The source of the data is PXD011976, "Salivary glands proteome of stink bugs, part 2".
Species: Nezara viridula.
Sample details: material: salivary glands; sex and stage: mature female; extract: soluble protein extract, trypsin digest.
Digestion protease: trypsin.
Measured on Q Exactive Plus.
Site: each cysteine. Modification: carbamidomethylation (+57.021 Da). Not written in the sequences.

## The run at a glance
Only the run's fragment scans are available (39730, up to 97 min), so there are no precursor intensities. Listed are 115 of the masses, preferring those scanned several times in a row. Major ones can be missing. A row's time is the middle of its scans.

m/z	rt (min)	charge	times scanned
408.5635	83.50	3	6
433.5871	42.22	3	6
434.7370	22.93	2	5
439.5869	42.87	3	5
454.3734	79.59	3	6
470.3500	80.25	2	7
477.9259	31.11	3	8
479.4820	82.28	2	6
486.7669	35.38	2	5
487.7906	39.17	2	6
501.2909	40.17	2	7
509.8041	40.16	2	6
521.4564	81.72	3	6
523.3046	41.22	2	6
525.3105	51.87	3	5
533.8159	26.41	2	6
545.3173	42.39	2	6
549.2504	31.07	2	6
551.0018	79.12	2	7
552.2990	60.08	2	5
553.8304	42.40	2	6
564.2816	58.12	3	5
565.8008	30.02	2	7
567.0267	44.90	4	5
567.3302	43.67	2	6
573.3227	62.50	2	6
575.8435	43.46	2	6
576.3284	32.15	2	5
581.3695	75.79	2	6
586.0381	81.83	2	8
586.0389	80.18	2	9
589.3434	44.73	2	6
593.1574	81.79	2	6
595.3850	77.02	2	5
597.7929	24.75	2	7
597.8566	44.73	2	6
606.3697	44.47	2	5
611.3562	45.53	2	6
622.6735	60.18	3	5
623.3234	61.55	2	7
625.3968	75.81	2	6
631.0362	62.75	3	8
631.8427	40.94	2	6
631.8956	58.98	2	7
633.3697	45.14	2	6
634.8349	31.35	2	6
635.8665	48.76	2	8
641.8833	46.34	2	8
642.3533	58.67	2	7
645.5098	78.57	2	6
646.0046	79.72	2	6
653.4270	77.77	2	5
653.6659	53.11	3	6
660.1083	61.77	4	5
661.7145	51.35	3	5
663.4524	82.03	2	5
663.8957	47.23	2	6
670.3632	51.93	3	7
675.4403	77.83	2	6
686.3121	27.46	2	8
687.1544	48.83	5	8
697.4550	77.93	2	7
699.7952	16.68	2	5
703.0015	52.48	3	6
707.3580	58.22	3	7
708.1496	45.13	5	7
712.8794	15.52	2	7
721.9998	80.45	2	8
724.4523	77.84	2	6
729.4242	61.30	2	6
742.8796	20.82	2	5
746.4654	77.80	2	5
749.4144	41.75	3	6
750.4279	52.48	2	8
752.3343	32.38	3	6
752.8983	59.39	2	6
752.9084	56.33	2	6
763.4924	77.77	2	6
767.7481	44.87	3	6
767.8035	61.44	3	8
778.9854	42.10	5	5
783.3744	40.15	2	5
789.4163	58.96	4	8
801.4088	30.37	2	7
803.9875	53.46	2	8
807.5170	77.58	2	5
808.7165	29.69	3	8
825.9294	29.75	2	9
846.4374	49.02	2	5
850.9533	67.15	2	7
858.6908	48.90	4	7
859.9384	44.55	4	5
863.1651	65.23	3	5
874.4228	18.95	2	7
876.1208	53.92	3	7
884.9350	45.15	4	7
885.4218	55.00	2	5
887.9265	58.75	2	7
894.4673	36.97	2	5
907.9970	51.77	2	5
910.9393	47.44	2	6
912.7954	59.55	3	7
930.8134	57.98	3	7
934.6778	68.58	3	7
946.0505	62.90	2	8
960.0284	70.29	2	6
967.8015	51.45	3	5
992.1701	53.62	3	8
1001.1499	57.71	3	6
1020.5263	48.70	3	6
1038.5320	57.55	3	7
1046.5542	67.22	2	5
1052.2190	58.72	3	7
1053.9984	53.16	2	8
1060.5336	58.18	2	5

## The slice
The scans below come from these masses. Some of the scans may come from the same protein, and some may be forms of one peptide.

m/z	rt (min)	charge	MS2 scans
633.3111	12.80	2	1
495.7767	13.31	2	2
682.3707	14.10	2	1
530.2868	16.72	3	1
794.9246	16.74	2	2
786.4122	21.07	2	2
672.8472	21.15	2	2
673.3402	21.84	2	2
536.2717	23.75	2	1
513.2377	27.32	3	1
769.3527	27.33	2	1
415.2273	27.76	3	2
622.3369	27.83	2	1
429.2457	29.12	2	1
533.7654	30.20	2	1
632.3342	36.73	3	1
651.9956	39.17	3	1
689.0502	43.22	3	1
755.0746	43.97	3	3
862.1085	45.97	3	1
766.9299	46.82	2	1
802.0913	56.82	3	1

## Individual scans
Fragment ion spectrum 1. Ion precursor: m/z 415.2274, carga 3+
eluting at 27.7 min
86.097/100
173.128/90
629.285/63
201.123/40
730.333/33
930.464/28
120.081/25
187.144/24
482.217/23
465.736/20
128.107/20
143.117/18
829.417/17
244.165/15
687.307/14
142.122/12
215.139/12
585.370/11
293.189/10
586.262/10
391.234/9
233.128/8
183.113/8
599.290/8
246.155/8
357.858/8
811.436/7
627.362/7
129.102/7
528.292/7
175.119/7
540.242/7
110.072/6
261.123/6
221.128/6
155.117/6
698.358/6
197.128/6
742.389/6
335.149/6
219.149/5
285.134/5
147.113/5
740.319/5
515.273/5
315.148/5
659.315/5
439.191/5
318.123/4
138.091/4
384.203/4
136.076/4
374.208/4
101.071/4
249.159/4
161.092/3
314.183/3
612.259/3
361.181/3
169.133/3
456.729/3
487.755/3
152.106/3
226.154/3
Identified fragments:
86.10  imm(L/I)
110.07  imm(H)
120.08  imm(F)
129.10  y1-18
147.11  y1
187.14  a2
197.13  b2-18
215.14  b2
226.15  y2-18
244.17  y2
314.18  y5^2+
374.21  y3-17
384.20  int VHF
391.23  y3
439.19  int SDVH
456.73  y8-18^2+
465.74  y8^2+
515.27  y9^2+
528.29  y4
627.36  y5
742.39  y6
829.42  y7
930.46  y8
ID: ITVTSDVHFPK
Probability: 0.99
Source protein: Large ribosomal subunit protein eL22 (NEZAVI_LOCUS12774, A0A9P0HMW5)
Further peaks fit a co-eluting peptide: GIPYLVTHDAR [z=3] - y1 175.12, y2 246.16, y3 361.18, y5 599.29, y6 698.36, y7 811.44

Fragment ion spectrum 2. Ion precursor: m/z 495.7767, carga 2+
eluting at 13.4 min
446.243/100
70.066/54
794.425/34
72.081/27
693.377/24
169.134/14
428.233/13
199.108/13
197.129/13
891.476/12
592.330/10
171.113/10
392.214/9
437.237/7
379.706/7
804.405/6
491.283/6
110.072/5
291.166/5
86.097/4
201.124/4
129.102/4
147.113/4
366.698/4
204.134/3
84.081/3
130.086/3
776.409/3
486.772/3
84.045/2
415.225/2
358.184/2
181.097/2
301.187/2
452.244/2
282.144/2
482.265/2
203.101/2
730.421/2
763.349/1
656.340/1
Identified fragments:
70.07  imm(P)
72.08  imm(V)
84.08  imm(K-17)
129.10  y1-18
130.09  y1-17
147.11  y1
169.13  a2
171.11  int PT-28
181.10  int PT-18
197.13  b2
199.11  int PT
201.12  int TV
203.10  int TT
204.13  y2
291.17  y3
392.21  y4
437.24  y9-18^2+
446.24  y9^2+
482.27  b5-18
486.77  p-18^2+
491.28  y5
592.33  y6
693.38  y7
776.41  y8-18
794.43  y8
891.48  y9
ID: VPTTTVTSGK
Probability: 0.99
Source protein: Large ribosomal subunit protein eL22 (NEZAVI_LOCUS12774, A0A9P0HMW5)

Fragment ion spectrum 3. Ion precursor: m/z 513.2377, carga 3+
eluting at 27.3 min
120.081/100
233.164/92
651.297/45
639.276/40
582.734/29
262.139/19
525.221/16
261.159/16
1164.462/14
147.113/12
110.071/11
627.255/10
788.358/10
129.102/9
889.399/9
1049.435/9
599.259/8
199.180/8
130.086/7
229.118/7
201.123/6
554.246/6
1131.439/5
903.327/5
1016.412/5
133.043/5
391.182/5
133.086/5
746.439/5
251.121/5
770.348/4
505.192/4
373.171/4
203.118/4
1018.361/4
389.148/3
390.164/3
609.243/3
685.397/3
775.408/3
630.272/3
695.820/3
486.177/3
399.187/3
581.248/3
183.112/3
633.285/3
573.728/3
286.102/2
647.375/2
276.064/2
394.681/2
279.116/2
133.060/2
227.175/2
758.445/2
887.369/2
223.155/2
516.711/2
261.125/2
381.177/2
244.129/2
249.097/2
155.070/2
Identified fragments:
110.07  imm(H)
120.08  imm(F)
129.10  y1-18
130.09  y1-17
133.04  imm(C(cam))
147.11  y1
199.18  int II-28
201.12  int ID-28
227.18  int II
229.12  int ID
233.16  a2
244.13  y2-18
261.13  int PY
261.16  b2
262.14  y2
276.06  int DC
373.17  y3-18
389.15  int IDC
390.16  int PYE
391.18  y3
394.68  y6^2+
505.19  int PYED
516.71  y8-17^2+
525.22  y8^2+
554.25  y4
573.73  y9-18^2+
582.73  y9^2+
630.27  y10-18^2+
633.29  y5-18
639.28  y10^2+
651.30  y5
695.82  y11^2+
770.35  y6-18
788.36  y6
889.40  y7
1049.44  y8
1164.46  y9
ID: FIIDCTHPYEDK
Probability: 0.99
Source protein: Large ribosomal subunit protein eL22 (NEZAVI_LOCUS12774, A0A9P0HMW5)

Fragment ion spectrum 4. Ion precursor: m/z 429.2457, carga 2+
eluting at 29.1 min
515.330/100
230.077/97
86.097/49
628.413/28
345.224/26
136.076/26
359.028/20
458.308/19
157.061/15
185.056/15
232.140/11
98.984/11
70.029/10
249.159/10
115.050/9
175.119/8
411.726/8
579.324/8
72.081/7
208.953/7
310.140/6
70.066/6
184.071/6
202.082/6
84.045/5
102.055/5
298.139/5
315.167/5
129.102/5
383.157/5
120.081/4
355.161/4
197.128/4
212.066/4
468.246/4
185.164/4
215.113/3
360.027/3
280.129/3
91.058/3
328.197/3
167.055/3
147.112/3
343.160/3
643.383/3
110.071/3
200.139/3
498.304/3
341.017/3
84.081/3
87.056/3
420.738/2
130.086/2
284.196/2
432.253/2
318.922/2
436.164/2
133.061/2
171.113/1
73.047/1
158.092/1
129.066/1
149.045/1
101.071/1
Identified fragments: -
ID: no reliable match

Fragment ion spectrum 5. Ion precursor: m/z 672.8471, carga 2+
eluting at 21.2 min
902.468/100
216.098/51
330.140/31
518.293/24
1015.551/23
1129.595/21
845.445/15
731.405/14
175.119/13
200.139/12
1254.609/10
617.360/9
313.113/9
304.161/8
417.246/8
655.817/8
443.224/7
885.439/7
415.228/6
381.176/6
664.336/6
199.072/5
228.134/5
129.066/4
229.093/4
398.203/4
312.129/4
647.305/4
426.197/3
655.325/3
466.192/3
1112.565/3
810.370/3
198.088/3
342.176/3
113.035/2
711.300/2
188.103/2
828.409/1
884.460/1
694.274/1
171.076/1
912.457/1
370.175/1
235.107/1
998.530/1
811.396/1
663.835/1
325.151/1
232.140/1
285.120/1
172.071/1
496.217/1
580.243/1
Identified fragments:
172.07  int GN
175.12  y1
188.10  a2
198.09  b2-18
199.07  b2-17
200.14  int NL-28
216.10  b2
228.13  int NL
229.09  int NN
304.16  y2
312.13  b3-18
313.11  b3-17
330.14  b3
342.18  int NNL
415.23  a4
417.25  y3
426.20  b4-17
443.22  b4
518.29  y4
617.36  y5
663.84  p-18^2+
664.34  p-17^2+
711.30  b7-17
731.41  y6
810.37  b8-17
845.45  y7
884.46  y8-18
885.44  y8-17
902.47  y8
998.53  y9-17
1015.55  y9
1112.57  y10-17
1129.60  y10
ID: TNNLGNNVTLER
Probability: 0.99
Source protein: Large ribosomal subunit protein eL22 (NEZAVI_LOCUS12774, A0A9P0HMW5)

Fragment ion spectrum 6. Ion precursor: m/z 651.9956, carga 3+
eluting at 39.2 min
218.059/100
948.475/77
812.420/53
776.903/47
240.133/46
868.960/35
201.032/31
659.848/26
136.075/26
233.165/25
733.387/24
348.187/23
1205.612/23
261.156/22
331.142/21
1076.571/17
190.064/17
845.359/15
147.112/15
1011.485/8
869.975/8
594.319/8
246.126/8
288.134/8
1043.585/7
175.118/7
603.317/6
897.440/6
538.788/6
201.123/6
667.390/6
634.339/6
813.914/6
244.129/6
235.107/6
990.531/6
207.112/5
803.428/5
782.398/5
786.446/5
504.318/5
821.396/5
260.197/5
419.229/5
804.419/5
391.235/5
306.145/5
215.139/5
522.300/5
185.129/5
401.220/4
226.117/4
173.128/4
Identified fragments:
147.11  y1
185.13  int IA
190.06  a2
207.11  int SF-28
218.06  b2
226.12  int PQ
235.11  int SF
244.13  y2-17
261.16  y2
288.13  int ASF-18
306.15  int ASF
331.14  b3
348.19  y3
419.23  int IASF
538.79  y9^2+
594.32  y5
659.85  y11^2+
733.39  y12^2+
776.90  y13^2+
812.42  y14^2+
868.96  y15^2+
948.48  y8
1076.57  y9
1205.61  y10
ID: GCIASFIEKPQEFVSNK
Probability: 0.99
Source protein: mannose-1-phosphate guanylyltransferase (NEZAVI_LOCUS1851, A0A9P0GWR7)

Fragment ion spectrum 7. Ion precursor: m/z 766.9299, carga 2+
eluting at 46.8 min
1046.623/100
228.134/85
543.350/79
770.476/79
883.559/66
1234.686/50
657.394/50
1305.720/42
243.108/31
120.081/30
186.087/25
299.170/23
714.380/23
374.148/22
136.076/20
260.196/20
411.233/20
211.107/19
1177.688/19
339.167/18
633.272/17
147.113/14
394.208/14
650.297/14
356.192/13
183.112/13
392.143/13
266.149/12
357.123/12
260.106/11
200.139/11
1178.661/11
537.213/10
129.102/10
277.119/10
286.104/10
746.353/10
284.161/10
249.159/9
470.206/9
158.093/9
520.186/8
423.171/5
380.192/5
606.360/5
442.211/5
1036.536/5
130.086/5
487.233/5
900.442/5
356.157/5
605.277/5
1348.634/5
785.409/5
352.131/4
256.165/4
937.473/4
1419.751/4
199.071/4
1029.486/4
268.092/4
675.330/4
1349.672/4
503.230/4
Identified fragments:
129.10  y1-18
130.09  y1-17
136.08  imm(Y)
147.11  y1
158.09  int NA-28
186.09  int NA
200.14  a2
211.11  b2-17
228.13  b2
243.11  int NAG
260.11  int AGM
260.20  y2
266.15  int PSV-18
284.16  int PSV
299.17  b3
339.17  b4-17
352.13  int GMY
356.19  b4
374.15  int NAGM
423.17  int AGMY
470.21  b5-17
487.23  b5
543.35  y5
633.27  b6-17
650.30  b6
657.39  y6
746.35  b7-17
770.48  y7
883.56  y8
1046.62  y9
1234.69  y11
1305.72  y12
ID: INAGMYILNPSVLK
Probability: 0.99
Source protein: mannose-1-phosphate guanylyltransferase (NEZAVI_LOCUS1851, A0A9P0GWR7)

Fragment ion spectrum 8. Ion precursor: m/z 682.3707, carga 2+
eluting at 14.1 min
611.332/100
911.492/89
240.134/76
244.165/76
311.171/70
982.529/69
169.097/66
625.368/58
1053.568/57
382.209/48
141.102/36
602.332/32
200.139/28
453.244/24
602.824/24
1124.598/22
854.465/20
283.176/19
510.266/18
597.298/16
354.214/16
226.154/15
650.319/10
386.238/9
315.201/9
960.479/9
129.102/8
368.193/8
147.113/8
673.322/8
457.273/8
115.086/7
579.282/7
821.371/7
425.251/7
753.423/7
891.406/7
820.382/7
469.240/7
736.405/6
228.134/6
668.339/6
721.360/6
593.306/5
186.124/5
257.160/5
Identified fragments:
115.09  a2
129.10  y1-18
141.10  int AP-28
147.11  y1
169.10  int AP
226.15  y2-18
240.13  b3
244.17  y2
283.18  a4
311.17  b4
315.20  y3
354.21  a5
368.19  int QPAA
382.21  b5
386.24  y4
425.25  a6
453.24  b6
457.27  y5
469.24  int PAAAGT
510.27  b7
593.31  b8-18
602.33  y14-18^2+
602.82  y14-17^2+
611.33  y14^2+
625.37  y7
721.36  b9-18
736.41  y8-17
753.42  y8
854.47  y9
911.49  y10
960.48  b12-18
982.53  y11
1053.57  y12
1124.60  y13
ID: AAPAAAGTQPAAAAPK
Probability: 0.99
Source protein: Large ribosomal subunit protein eL22 (NEZAVI_LOCUS12774, A0A9P0HMW5)

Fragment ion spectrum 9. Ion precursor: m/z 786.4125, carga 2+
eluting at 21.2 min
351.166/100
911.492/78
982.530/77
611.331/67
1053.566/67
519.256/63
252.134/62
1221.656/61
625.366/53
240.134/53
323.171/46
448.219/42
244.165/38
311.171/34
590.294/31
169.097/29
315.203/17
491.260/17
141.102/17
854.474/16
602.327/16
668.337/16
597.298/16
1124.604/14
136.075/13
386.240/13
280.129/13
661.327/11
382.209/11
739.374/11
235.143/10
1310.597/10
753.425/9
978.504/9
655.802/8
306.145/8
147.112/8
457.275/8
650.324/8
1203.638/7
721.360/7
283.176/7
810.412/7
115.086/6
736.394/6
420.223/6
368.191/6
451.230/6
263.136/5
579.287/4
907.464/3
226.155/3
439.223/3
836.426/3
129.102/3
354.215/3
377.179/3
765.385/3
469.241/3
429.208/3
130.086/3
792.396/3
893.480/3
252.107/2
Relative to scan 8, the neutral mass is about 208.08 Da heavier. Shared peaks include scan 8's y7, y8, y9, y10, y11, y12, y13 and y14^2+. Shifted by that mass: scan 8's b3 to 448.22 (b5 here), b4 to 519.26 (b6 here), b5 to 590.29 (b7 here), b6 to 661.33 (b8 here).
Identified fragments:
129.10  y1-18
130.09  y1-17
141.10  int PA-28
147.11  y1
169.10  int PA
226.16  y2-18
240.13  int PAA
244.17  y2
252.13  a3
280.13  b3
311.17  int AAPA
315.20  y3
323.17  a4
351.17  b4
368.19  int QPAA
382.21  int PAAAA
386.24  y4
420.22  a5
448.22  b5
457.28  y5
469.24  int PAAAGT
491.26  a6
519.26  b6
590.29  b7
602.33  y14-18^2+
611.33  y14^2+
625.37  y7
661.33  b8
736.39  y8-17
753.43  y8
854.47  y9
893.48  y10-18
911.49  y10
982.53  y11
1053.57  y12
1124.60  y13
1203.64  y14-18
1221.66  y14
ID: [-17.0265]-QPAAPAAAGTQPAAAAPK
Probability: 0.99
Source protein: Large ribosomal subunit protein eL22 (NEZAVI_LOCUS12774, A0A9P0HMW5)

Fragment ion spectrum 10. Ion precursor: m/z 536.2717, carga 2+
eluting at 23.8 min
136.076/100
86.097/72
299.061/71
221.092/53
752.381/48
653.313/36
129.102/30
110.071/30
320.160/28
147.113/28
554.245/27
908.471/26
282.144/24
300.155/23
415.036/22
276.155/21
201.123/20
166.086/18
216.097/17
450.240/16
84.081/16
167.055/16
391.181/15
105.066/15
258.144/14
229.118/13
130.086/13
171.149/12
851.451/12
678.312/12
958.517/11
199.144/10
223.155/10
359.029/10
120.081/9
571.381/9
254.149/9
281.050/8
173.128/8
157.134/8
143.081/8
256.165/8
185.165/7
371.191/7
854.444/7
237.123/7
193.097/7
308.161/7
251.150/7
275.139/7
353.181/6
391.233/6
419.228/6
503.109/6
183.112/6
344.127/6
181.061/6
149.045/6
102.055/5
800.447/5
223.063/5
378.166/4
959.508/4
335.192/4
Identified fragments:
84.08  imm(K-17)
102.06  imm(E)
129.10  y1-18
130.09  y1-17
136.08  imm(Y)
147.11  y1
193.10  a2
221.09  b2
256.17  int GVV
258.14  y2-18
276.16  y2
320.16  b3
378.17  int VYD
391.18  y3
391.23  a4
419.23  b4
554.25  y4
653.31  y5
752.38  y6
851.45  y7
908.47  y8
ID: YGVVVYDEK
Probability: 0.99
Source protein: mannose-1-phosphate guanylyltransferase (NEZAVI_LOCUS1851, A0A9P0GWR7)

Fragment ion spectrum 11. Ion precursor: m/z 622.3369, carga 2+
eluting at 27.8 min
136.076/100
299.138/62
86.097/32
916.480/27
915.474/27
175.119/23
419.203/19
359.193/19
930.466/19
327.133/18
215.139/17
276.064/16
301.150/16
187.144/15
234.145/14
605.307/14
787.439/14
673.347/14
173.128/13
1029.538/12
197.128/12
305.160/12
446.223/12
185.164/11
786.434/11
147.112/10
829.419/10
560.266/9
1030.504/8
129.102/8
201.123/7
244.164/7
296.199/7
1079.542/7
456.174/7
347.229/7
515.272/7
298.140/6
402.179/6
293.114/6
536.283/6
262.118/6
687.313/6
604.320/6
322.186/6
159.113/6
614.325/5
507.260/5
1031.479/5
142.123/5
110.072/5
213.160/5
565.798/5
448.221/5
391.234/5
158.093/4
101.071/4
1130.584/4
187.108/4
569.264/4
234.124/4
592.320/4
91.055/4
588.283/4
The same neutral mass as scan 1, at another charge and at about the same time. The peaks in common include that scan's b2, y1, y2, y3, y7, y8 and y9^2+.
Identified fragments:
86.10  imm(L/I)
110.07  imm(H)
129.10  y1-18
147.11  y1
187.14  a2
197.13  b2-18
215.14  b2
244.16  y2
296.20  b3-18
391.23  y3
515.27  y9^2+
565.80  y10^2+
829.42  y7
930.47  y8
1029.54  y9
1079.54  b10-18
1130.58  y10
ID: ITVTSDVHFPK
Probability: 0.99
Source protein: Large ribosomal subunit protein eL22 (NEZAVI_LOCUS12774, A0A9P0HMW5)

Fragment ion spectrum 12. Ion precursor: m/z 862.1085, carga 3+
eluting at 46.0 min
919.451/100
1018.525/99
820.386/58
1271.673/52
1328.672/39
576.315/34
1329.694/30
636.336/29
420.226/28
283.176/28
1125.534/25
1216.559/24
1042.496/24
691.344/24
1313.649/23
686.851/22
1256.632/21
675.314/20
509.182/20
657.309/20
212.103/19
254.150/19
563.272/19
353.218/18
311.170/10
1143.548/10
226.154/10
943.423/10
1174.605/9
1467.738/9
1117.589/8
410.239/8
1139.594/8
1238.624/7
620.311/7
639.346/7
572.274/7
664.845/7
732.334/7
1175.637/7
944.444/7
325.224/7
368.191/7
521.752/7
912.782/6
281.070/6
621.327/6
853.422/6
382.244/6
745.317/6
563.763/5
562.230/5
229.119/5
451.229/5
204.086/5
Identified fragments:
212.10  int PN
229.12  int VE
254.15  int PGV
311.17  int PNV
353.22  int PGVV
368.19  int GPNV
420.23  y3
451.23  y8-18^2+
562.23  b6
576.32  y5
636.34  y12^2+
657.31  b7-18
664.85  y13^2+
675.31  b7
691.34  y6
732.33  b8
820.39  y7
919.45  y8
943.42  b10
1018.53  y9
1042.50  b11
1117.59  y10
1125.53  b12-18
1143.55  b12
1174.61  y11
1238.62  b13-18
1256.63  b13
1271.67  y12
1313.65  b14
1328.67  y13
1467.74  b16
ID: IGSGCSIGPNVTLGPGVVVEDGVCIK
Probability: 0.99
Source protein: mannose-1-phosphate guanylyltransferase (NEZAVI_LOCUS1851, A0A9P0GWR7)

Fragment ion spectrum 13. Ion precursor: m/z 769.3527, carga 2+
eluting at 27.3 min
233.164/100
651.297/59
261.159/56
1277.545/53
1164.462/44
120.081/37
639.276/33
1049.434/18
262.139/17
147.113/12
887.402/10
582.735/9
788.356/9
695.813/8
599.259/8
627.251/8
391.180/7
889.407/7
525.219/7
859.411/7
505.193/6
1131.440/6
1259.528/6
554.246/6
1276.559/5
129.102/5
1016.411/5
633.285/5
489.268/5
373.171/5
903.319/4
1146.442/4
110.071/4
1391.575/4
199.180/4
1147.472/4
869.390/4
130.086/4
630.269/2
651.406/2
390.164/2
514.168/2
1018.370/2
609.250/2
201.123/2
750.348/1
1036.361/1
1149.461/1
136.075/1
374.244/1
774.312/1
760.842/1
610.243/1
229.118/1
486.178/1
Same neutral mass as scan 3, at another charge and at about the same time. Recurring here: that scan's y6, y7, y8, y8^2+, y9, y9^2+, y10^2+ and y11^2+.
Identified fragments:
110.07  imm(H)
120.08  imm(F)
129.10  y1-18
130.09  y1-17
136.08  imm(Y)
147.11  y1
201.12  int ID-28
229.12  int ID
233.16  a2
261.16  b2
262.14  y2
373.17  y3-18
374.24  b3
390.16  int PYE
391.18  y3
489.27  b4
505.19  int PYED
514.17  int DCTH
525.22  y8^2+
554.25  y4
582.74  y9^2+
630.27  y10-18^2+
633.29  y5-18
639.28  y10^2+
651.30  y5
695.81  y11^2+
750.35  b6
760.84  p-17^2+
788.36  y6
859.41  a7
869.39  b7-18
887.40  b7
889.41  y7
1049.43  y8
1146.44  y9-18
1164.46  y9
1259.53  y10-18
1276.56  b10
1277.55  y10
1391.58  b11
ID: FIIDCTHPYEDK
Probability: 0.99
Source protein: Large ribosomal subunit protein eL22 (NEZAVI_LOCUS12774, A0A9P0HMW5)

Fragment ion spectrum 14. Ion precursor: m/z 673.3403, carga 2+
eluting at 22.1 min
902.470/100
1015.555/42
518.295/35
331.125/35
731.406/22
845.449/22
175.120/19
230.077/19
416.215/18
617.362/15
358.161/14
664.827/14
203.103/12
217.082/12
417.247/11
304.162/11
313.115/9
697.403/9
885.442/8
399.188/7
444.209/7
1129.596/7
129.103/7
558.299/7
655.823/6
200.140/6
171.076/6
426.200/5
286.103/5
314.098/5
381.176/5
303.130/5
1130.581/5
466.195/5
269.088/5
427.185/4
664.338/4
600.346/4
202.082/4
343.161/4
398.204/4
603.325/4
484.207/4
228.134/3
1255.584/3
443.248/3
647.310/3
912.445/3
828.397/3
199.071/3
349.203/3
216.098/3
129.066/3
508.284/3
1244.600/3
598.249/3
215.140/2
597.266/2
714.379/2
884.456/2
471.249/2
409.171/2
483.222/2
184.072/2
Relative to scan 5, this peptide measures about 0.99 Da heavier. The peaks in common include that scan's y3, y4, y5, y6, y7, y8, y9 and y10. Moved by the same mass: scan 5's b2 to 217.08, b3 to 331.13, b4 to 444.21.
Identified fragments:
175.12  y1
199.07  b2-18
200.14  int NL-28
202.08  int N[+0.9840]N-28
215.14  int TL
217.08  b2
228.13  int NL
230.08  int N[+0.9840]N
303.13  a3
304.16  y2
313.12  b3-18
314.10  b3-17
331.13  b3
343.16  int N[+0.9840]NL
416.22  a4
417.25  y3
426.20  b4-18
427.19  b4-17
443.25  int VTLE
444.21  b4
483.22  b5-18
484.21  b5-17
508.28  y9^2+
518.30  y4
597.27  b6-18
598.25  b6-17
617.36  y5
664.34  p-18^2+
664.83  p-17^2+
714.38  y6-17
731.41  y6
845.45  y7
884.46  y8-18
885.44  y8-17
902.47  y8
1015.56  y9
1129.60  y10
ID: TN[+0.9840]NLGNNVTLER
Probability: 0.90
Close rivals: TNN[+0.9840]LGNNVTLER (confidence 0.05)
The doubt is over which residue is modified.
Source protein: Large ribosomal subunit protein eL22 (NEZAVI_LOCUS12774, A0A9P0HMW5)

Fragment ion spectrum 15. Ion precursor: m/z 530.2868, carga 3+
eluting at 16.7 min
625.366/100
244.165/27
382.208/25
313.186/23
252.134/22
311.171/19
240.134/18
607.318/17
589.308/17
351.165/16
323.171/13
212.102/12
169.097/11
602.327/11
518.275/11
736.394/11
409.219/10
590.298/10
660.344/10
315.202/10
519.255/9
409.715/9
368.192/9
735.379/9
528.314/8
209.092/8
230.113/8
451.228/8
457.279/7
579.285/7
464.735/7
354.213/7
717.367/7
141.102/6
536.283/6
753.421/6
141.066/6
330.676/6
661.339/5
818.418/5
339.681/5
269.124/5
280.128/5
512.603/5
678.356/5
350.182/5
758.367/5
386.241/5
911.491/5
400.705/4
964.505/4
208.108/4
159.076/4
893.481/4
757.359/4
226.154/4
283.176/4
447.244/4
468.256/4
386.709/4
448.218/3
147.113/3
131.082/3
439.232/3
Compared with scan 9, the neutral mass is about 17.03 Da heavier. Shared peaks include scan 9's y1, y2, y3, y4, y5, y7, y8 and y10. Shifted by that mass: scan 9's b4 to 368.19, b6 to 536.28, b7 to 607.32, b8 to 678.36.
Identified fragments:
131.08  int GT-28
141.07  int GT-18
141.10  int PA-28
147.11  y1
159.08  int GT
169.10  int PA
208.11  b2-18
209.09  b2-17
212.10  int TQ-18
226.15  y2-18
230.11  int TQ
240.13  int PAA
244.17  y2
280.13  b3-17
311.17  int AAPA
313.19  y7^2+
315.20  y3
350.18  b4-18
351.17  b4-17
368.19  b4
382.21  int PAAAA
386.24  y4
448.22  b5-17
457.28  y5
518.28  b6-18
519.26  b6-17
528.31  y6
536.28  b6
589.31  b7-18
590.30  b7-17
602.33  y14-18^2+
607.32  b7
625.37  y7
660.34  b8-18
678.36  b8
717.37  b9-18
735.38  b9
736.39  y8-17
753.42  y8
818.42  b10-18
893.48  y10-18
911.49  y10
ID: QPAAPAAAGTQPAAAAPK
Probability: 0.99
Source protein: Large ribosomal subunit protein eL22 (NEZAVI_LOCUS12774, A0A9P0HMW5)

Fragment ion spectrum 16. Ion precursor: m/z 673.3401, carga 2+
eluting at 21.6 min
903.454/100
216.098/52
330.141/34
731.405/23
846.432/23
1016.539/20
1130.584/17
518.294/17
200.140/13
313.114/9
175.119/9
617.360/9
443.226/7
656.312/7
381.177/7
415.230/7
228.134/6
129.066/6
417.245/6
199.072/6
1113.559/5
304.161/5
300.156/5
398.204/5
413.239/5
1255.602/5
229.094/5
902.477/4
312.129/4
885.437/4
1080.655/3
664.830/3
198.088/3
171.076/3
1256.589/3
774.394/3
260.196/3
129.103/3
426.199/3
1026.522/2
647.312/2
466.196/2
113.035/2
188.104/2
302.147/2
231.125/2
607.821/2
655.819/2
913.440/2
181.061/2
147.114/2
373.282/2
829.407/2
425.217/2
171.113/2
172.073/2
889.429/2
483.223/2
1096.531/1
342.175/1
Same precursor as scan 14 and at about the same time. A modification may sit on another residue here, which would move the fragments between the two sites. Shared peaks include scan 14's y1, y2, y3, y4, y5 and y6.
Identified fragments:
171.11  int LG
175.12  y1
188.10  a2
198.09  b2-18
199.07  b2-17
200.14  int NL-28
216.10  b2
228.13  int NL
229.09  int NN
302.15  a3
304.16  y2
312.13  b3-18
313.11  b3-17
330.14  b3
342.18  int NNL
415.23  a4
417.25  y3
425.22  b4-18
426.20  b4-17
443.23  b4
483.22  b5-17
518.29  y4
617.36  y5
664.83  p-17^2+
731.41  y6
829.41  y7-17
846.43  y7
885.44  y8-18
903.45  y8
1016.54  y9
1113.56  y10-17
1130.58  y10
ID: TNNLGN[+0.9840]NVTLER
Probability: 0.98
Source protein: Large ribosomal subunit protein eL22 (NEZAVI_LOCUS12774, A0A9P0HMW5)

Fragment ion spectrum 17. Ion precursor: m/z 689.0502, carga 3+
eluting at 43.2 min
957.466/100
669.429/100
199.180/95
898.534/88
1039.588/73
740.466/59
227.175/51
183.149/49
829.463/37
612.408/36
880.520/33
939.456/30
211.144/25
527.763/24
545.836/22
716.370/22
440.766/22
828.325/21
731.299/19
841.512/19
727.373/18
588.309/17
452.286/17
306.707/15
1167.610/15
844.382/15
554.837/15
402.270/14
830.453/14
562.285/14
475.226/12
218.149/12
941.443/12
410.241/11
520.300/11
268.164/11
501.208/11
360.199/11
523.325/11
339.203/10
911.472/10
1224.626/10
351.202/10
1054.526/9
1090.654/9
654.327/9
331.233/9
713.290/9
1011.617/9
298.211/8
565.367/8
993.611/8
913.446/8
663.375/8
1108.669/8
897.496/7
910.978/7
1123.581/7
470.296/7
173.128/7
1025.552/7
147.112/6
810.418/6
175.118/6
Identified fragments:
147.11  y1
183.15  int PL-28
199.18  a2
211.14  int PL
218.15  y2
227.18  b2
268.16  int PLG
298.21  int LAL
306.71  y6^2+
331.23  y3
339.20  int AGPL
402.27  y4
440.77  y10-18^2+
501.21  int FSHE
527.76  b9^2+
545.84  y12-18^2+
554.84  y12^2+
612.41  y6
669.43  y7
727.37  b6
740.47  y8
810.42  b7-18
841.51  y9
880.52  y10-18
898.53  y10
910.98  y18-18^2+
911.47  y18-17^2+
939.46  b8-18
957.47  b8
993.61  y11-18
1011.62  y11
1054.53  b9
1090.65  y12-18
1108.67  y12
1167.61  b10
1224.63  b11
ID: LIFSHETEPLGTAGPLALAK
Probability: 0.99
Source protein: mannose-1-phosphate guanylyltransferase (NEZAVI_LOCUS1851, A0A9P0GWR7)

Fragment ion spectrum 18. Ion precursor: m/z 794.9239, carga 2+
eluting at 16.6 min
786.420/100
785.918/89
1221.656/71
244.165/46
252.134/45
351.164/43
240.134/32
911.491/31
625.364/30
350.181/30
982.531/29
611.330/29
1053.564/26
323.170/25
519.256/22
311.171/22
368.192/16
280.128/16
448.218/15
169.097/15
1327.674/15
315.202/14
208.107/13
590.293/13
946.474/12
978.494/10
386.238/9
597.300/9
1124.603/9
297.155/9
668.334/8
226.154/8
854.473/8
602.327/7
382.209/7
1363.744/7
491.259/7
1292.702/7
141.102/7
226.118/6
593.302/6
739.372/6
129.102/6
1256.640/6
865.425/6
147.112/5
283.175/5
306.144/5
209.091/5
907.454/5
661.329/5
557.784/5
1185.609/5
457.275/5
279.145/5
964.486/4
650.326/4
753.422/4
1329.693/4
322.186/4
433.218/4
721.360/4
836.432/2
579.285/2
The same neutral mass as scan 15, in a different charge state and at about the same time. Recurring here: scan 15's y1, y2, y3, y4, y5, y7, y8 and y10.
Identified fragments:
129.10  y1-18
141.10  int PA-28
147.11  y1
169.10  int PA
208.11  b2-18
209.09  b2-17
226.12  b2
226.15  y2-18
240.13  int PAA
244.17  y2
279.15  b3-18
280.13  b3-17
297.16  b3
311.17  int AAPA
315.20  y3
350.18  b4-18
351.16  b4-17
368.19  b4
382.21  int PAAAA
386.24  y4
448.22  b5-17
457.28  y5
519.26  b6-17
590.29  b7-17
602.33  y14-18^2+
611.33  y14^2+
625.36  y7
661.33  b8-17
753.42  y8
785.92  p-18^2+
786.42  p-18^2+ iso1
854.47  y9
911.49  y10
946.47  b11-18
964.49  b11
982.53  y11
1053.56  y12
1124.60  y13
1221.66  y14
1256.64  b15-18
1292.70  y15
1327.67  b16-18
ID: QPAAPAAAGTQPAAAAPK
Probability: 0.99
Source protein: Large ribosomal subunit protein eL22 (NEZAVI_LOCUS12774, A0A9P0HMW5)

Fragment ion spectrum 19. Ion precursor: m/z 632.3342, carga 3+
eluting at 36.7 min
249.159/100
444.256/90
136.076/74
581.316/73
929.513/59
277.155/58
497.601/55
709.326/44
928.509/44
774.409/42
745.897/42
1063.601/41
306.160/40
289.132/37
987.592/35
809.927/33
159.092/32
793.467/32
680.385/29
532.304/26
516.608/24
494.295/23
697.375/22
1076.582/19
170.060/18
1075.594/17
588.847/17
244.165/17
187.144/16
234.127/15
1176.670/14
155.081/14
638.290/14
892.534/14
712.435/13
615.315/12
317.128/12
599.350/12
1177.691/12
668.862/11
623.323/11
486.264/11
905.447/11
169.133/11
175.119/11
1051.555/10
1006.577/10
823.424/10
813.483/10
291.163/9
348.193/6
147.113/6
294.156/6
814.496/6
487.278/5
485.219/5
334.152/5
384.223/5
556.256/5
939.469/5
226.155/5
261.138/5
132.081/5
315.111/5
Identified fragments:
136.08  imm(Y)
155.08  int GP
175.12  y1
249.16  a2
277.16  b2
291.16  y5^2+
315.11  int PGC
348.19  b3
384.22  int IGNV
444.26  y4
485.22  int PGCIG
516.61  y15^3+
532.30  y10^2+
581.32  y5
588.85  y11^2+
668.86  y12^2+
680.39  y6
697.38  y13^2+
745.90  y14^2+
774.41  y15^2+
793.47  y7
809.93  y16^2+
892.53  y8
1006.58  y9
1063.60  y10
ID: LYAGPGCIGNVLVHPTAR
Probability: 0.99
Source protein: mannose-1-phosphate guanylyltransferase (NEZAVI_LOCUS1851, A0A9P0GWR7)

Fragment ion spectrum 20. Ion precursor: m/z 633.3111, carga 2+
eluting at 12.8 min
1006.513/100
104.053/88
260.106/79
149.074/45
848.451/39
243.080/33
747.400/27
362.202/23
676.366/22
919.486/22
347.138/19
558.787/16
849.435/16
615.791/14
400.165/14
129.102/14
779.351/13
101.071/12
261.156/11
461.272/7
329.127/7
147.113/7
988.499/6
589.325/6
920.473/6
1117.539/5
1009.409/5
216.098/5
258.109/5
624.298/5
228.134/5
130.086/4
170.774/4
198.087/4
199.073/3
Identified fragments:
101.07  imm(Q)
104.05  imm(M)
129.10  y1-18
130.09  y1-17
147.11  y1
198.09  int QS-18
216.10  int QS
228.13  int QV
243.08  b2-17
260.11  b2
261.16  y2
329.13  b3-18
347.14  b3
362.20  y3
400.17  b4-18
461.27  y4
558.79  y11-18^2+
589.33  y5
624.30  p-18^2+
676.37  y6
747.40  y7
848.45  y8
919.49  y9
988.50  y10-18
1006.51  y10
1117.54  y11-17
ID: MQSATASQVTNK
Probability: 0.99
Source protein: AAA+ ATPase domain-containing protein (NEZAVI_LOCUS14396, A0A9P0HPA8)

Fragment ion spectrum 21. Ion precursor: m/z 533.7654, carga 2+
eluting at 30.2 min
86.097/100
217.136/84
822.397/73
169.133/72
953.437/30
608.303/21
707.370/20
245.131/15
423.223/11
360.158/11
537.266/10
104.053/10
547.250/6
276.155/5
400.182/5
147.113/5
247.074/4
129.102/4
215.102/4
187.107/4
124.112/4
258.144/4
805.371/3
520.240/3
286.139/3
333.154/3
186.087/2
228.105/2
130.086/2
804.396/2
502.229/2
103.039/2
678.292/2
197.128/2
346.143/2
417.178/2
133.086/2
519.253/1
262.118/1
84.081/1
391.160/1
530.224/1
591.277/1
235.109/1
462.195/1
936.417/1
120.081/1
Identified fragments:
84.08  imm(K-17)
86.10  imm(L/I)
104.05  imm(M)
120.08  imm(F)
129.10  y1-18
130.09  y1-17
147.11  y1
186.09  int AN
187.11  int DV-28
215.10  int DV
217.14  a2
245.13  b2
247.07  int MD
258.14  y2-18
262.12  int NF
276.16  y2
286.14  int DVA
333.15  int ANF
346.14  int MDV
360.16  b3
391.16  int NFE
400.18  int DVAN
417.18  int MDVA
423.22  y3
462.20  int ANFE
519.25  y4-18
520.24  y4-17
537.27  y4
591.28  y5-17
608.30  y5
707.37  y6
805.37  y7-17
822.40  y7
936.42  y8-17
953.44  y8
ID: IMDVANFEK
Probability: 0.99
Source protein: Large ribosomal subunit protein eL22 (NEZAVI_LOCUS12774, A0A9P0HMW5)

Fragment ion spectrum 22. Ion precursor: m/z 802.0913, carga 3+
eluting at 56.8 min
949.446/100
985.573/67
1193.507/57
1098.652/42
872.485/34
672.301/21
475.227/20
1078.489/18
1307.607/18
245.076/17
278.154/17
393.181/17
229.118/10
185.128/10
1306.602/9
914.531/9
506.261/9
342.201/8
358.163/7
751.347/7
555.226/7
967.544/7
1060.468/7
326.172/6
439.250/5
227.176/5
Identified fragments:
185.13  b2
227.18  int LL
229.12  int DL
245.08  int DE
278.15  y2
326.17  int PDL
342.20  int DLL
358.16  int LDE
393.18  y3
475.23  y8^2+
506.26  y4
672.30  int PTNMLD
751.35  y6
872.49  b8
949.45  y8
985.57  b9
1060.47  y9-18
1078.49  y9
1098.65  b10
1193.51  y10
1306.60  y11
ID: ALFSKPDLLLLDEPTNMLDMK
Probability: 0.99
Source protein: AAA+ ATPase domain-containing protein (NEZAVI_LOCUS14396, A0A9P0HPA8)

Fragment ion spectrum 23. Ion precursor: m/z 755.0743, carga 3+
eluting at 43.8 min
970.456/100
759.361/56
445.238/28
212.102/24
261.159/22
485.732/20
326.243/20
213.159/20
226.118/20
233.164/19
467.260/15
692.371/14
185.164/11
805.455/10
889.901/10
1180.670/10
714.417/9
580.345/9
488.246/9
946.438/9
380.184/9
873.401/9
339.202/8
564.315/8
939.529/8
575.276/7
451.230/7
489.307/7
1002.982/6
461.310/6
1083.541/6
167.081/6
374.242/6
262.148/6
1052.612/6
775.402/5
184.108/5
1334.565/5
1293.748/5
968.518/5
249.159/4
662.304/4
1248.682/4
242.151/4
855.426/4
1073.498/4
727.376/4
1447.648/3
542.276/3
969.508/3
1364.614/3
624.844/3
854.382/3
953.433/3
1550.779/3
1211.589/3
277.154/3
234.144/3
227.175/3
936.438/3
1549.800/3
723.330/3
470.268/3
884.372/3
Identified fragments: -
ID: no reliable match
Some peaks fit a peptide that may have been co-isolated: LFILADEVYQHNVYDPNSK [z=3] - y2 234.14, b2 261.16, b3 374.24, y4 445.24, y6 723.33, y8 936.44, y9 1073.50, y11 1364.61

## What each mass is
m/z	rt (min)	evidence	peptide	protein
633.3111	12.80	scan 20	MQSATASQVTNK	AAA+ ATPase domain-containing protein (A0A9P0HPA8)
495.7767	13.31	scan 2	VPTTTVTSGK	Large ribosomal subunit protein eL22 (A0A9P0HMW5)
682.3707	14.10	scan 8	AAPAAAGTQPAAAAPK	Large ribosomal subunit protein eL22 (A0A9P0HMW5)
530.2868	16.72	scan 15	QPAAPAAAGTQPAAAAPK	Large ribosomal subunit protein eL22 (A0A9P0HMW5)
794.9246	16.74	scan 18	QPAAPAAAGTQPAAAAPK	Large ribosomal subunit protein eL22 (A0A9P0HMW5)
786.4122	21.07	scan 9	[-17.0265]-QPAAPAAAGTQPAAAAPK	Large ribosomal subunit protein eL22 (A0A9P0HMW5)
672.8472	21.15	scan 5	TNNLGNNVTLER	Large ribosomal subunit protein eL22 (A0A9P0HMW5)
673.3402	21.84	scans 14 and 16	TNNLGN[+0.9840]NVTLER	Large ribosomal subunit protein eL22 (A0A9P0HMW5)
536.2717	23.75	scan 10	YGVVVYDEK	mannose-1-phosphate guanylyltransferase (A0A9P0GWR7)
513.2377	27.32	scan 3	FIIDCTHPYEDK	Large ribosomal subunit protein eL22 (A0A9P0HMW5)
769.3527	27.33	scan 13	FIIDCTHPYEDK	Large ribosomal subunit protein eL22 (A0A9P0HMW5)
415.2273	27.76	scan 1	ITVTSDVHFPK	Large ribosomal subunit protein eL22 (A0A9P0HMW5)
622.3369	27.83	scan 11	ITVTSDVHFPK	Large ribosomal subunit protein eL22 (A0A9P0HMW5)
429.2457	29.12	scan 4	unknown	-
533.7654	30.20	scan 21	IMDVANFEK	Large ribosomal subunit protein eL22 (A0A9P0HMW5)
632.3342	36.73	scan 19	LYAGPGCIGNVLVHPTAR	mannose-1-phosphate guanylyltransferase (A0A9P0GWR7)
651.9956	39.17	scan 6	GCIASFIEKPQEFVSNK	mannose-1-phosphate guanylyltransferase (A0A9P0GWR7)
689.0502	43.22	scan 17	LIFSHETEPLGTAGPLALAK	mannose-1-phosphate guanylyltransferase (A0A9P0GWR7)
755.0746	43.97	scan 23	unknown	-
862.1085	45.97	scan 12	IGSGCSIGPNVTLGPGVVVEDGVCIK	mannose-1-phosphate guanylyltransferase (A0A9P0GWR7)
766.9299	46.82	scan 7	INAGMYILNPSVLK	mannose-1-phosphate guanylyltransferase (A0A9P0GWR7)
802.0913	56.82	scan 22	ALFSKPDLLLLDEPTNMLDMK	AAA+ ATPase domain-containing protein (A0A9P0HPA8)

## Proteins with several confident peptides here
- Scans 1, 2, 3, 5, 8, 9, 11, 13, 14, 15, 16, 18 and 21: 7 peptides of Large ribosomal subunit protein eL22 (NEZAVI_LOCUS12774, A0A9P0HMW5). These scans cover residues 23-32, 125-142, 189-209, 221-232 and 237-247 of its 296 residues.
- Scans 6, 7, 10, 12, 17 and 19: 6 peptides of mannose-1-phosphate guanylyltransferase (NEZAVI_LOCUS1851, A0A9P0GWR7). These scans cover residues 85-104, 154-193 and 253-296 of its 369 residues.
- Scans 20 and 22: 2 peptides of AAA+ ATPase domain-containing protein (NEZAVI_LOCUS14396, A0A9P0HPA8). These scans cover residues 157-168 and 358-378 of its 724 residues.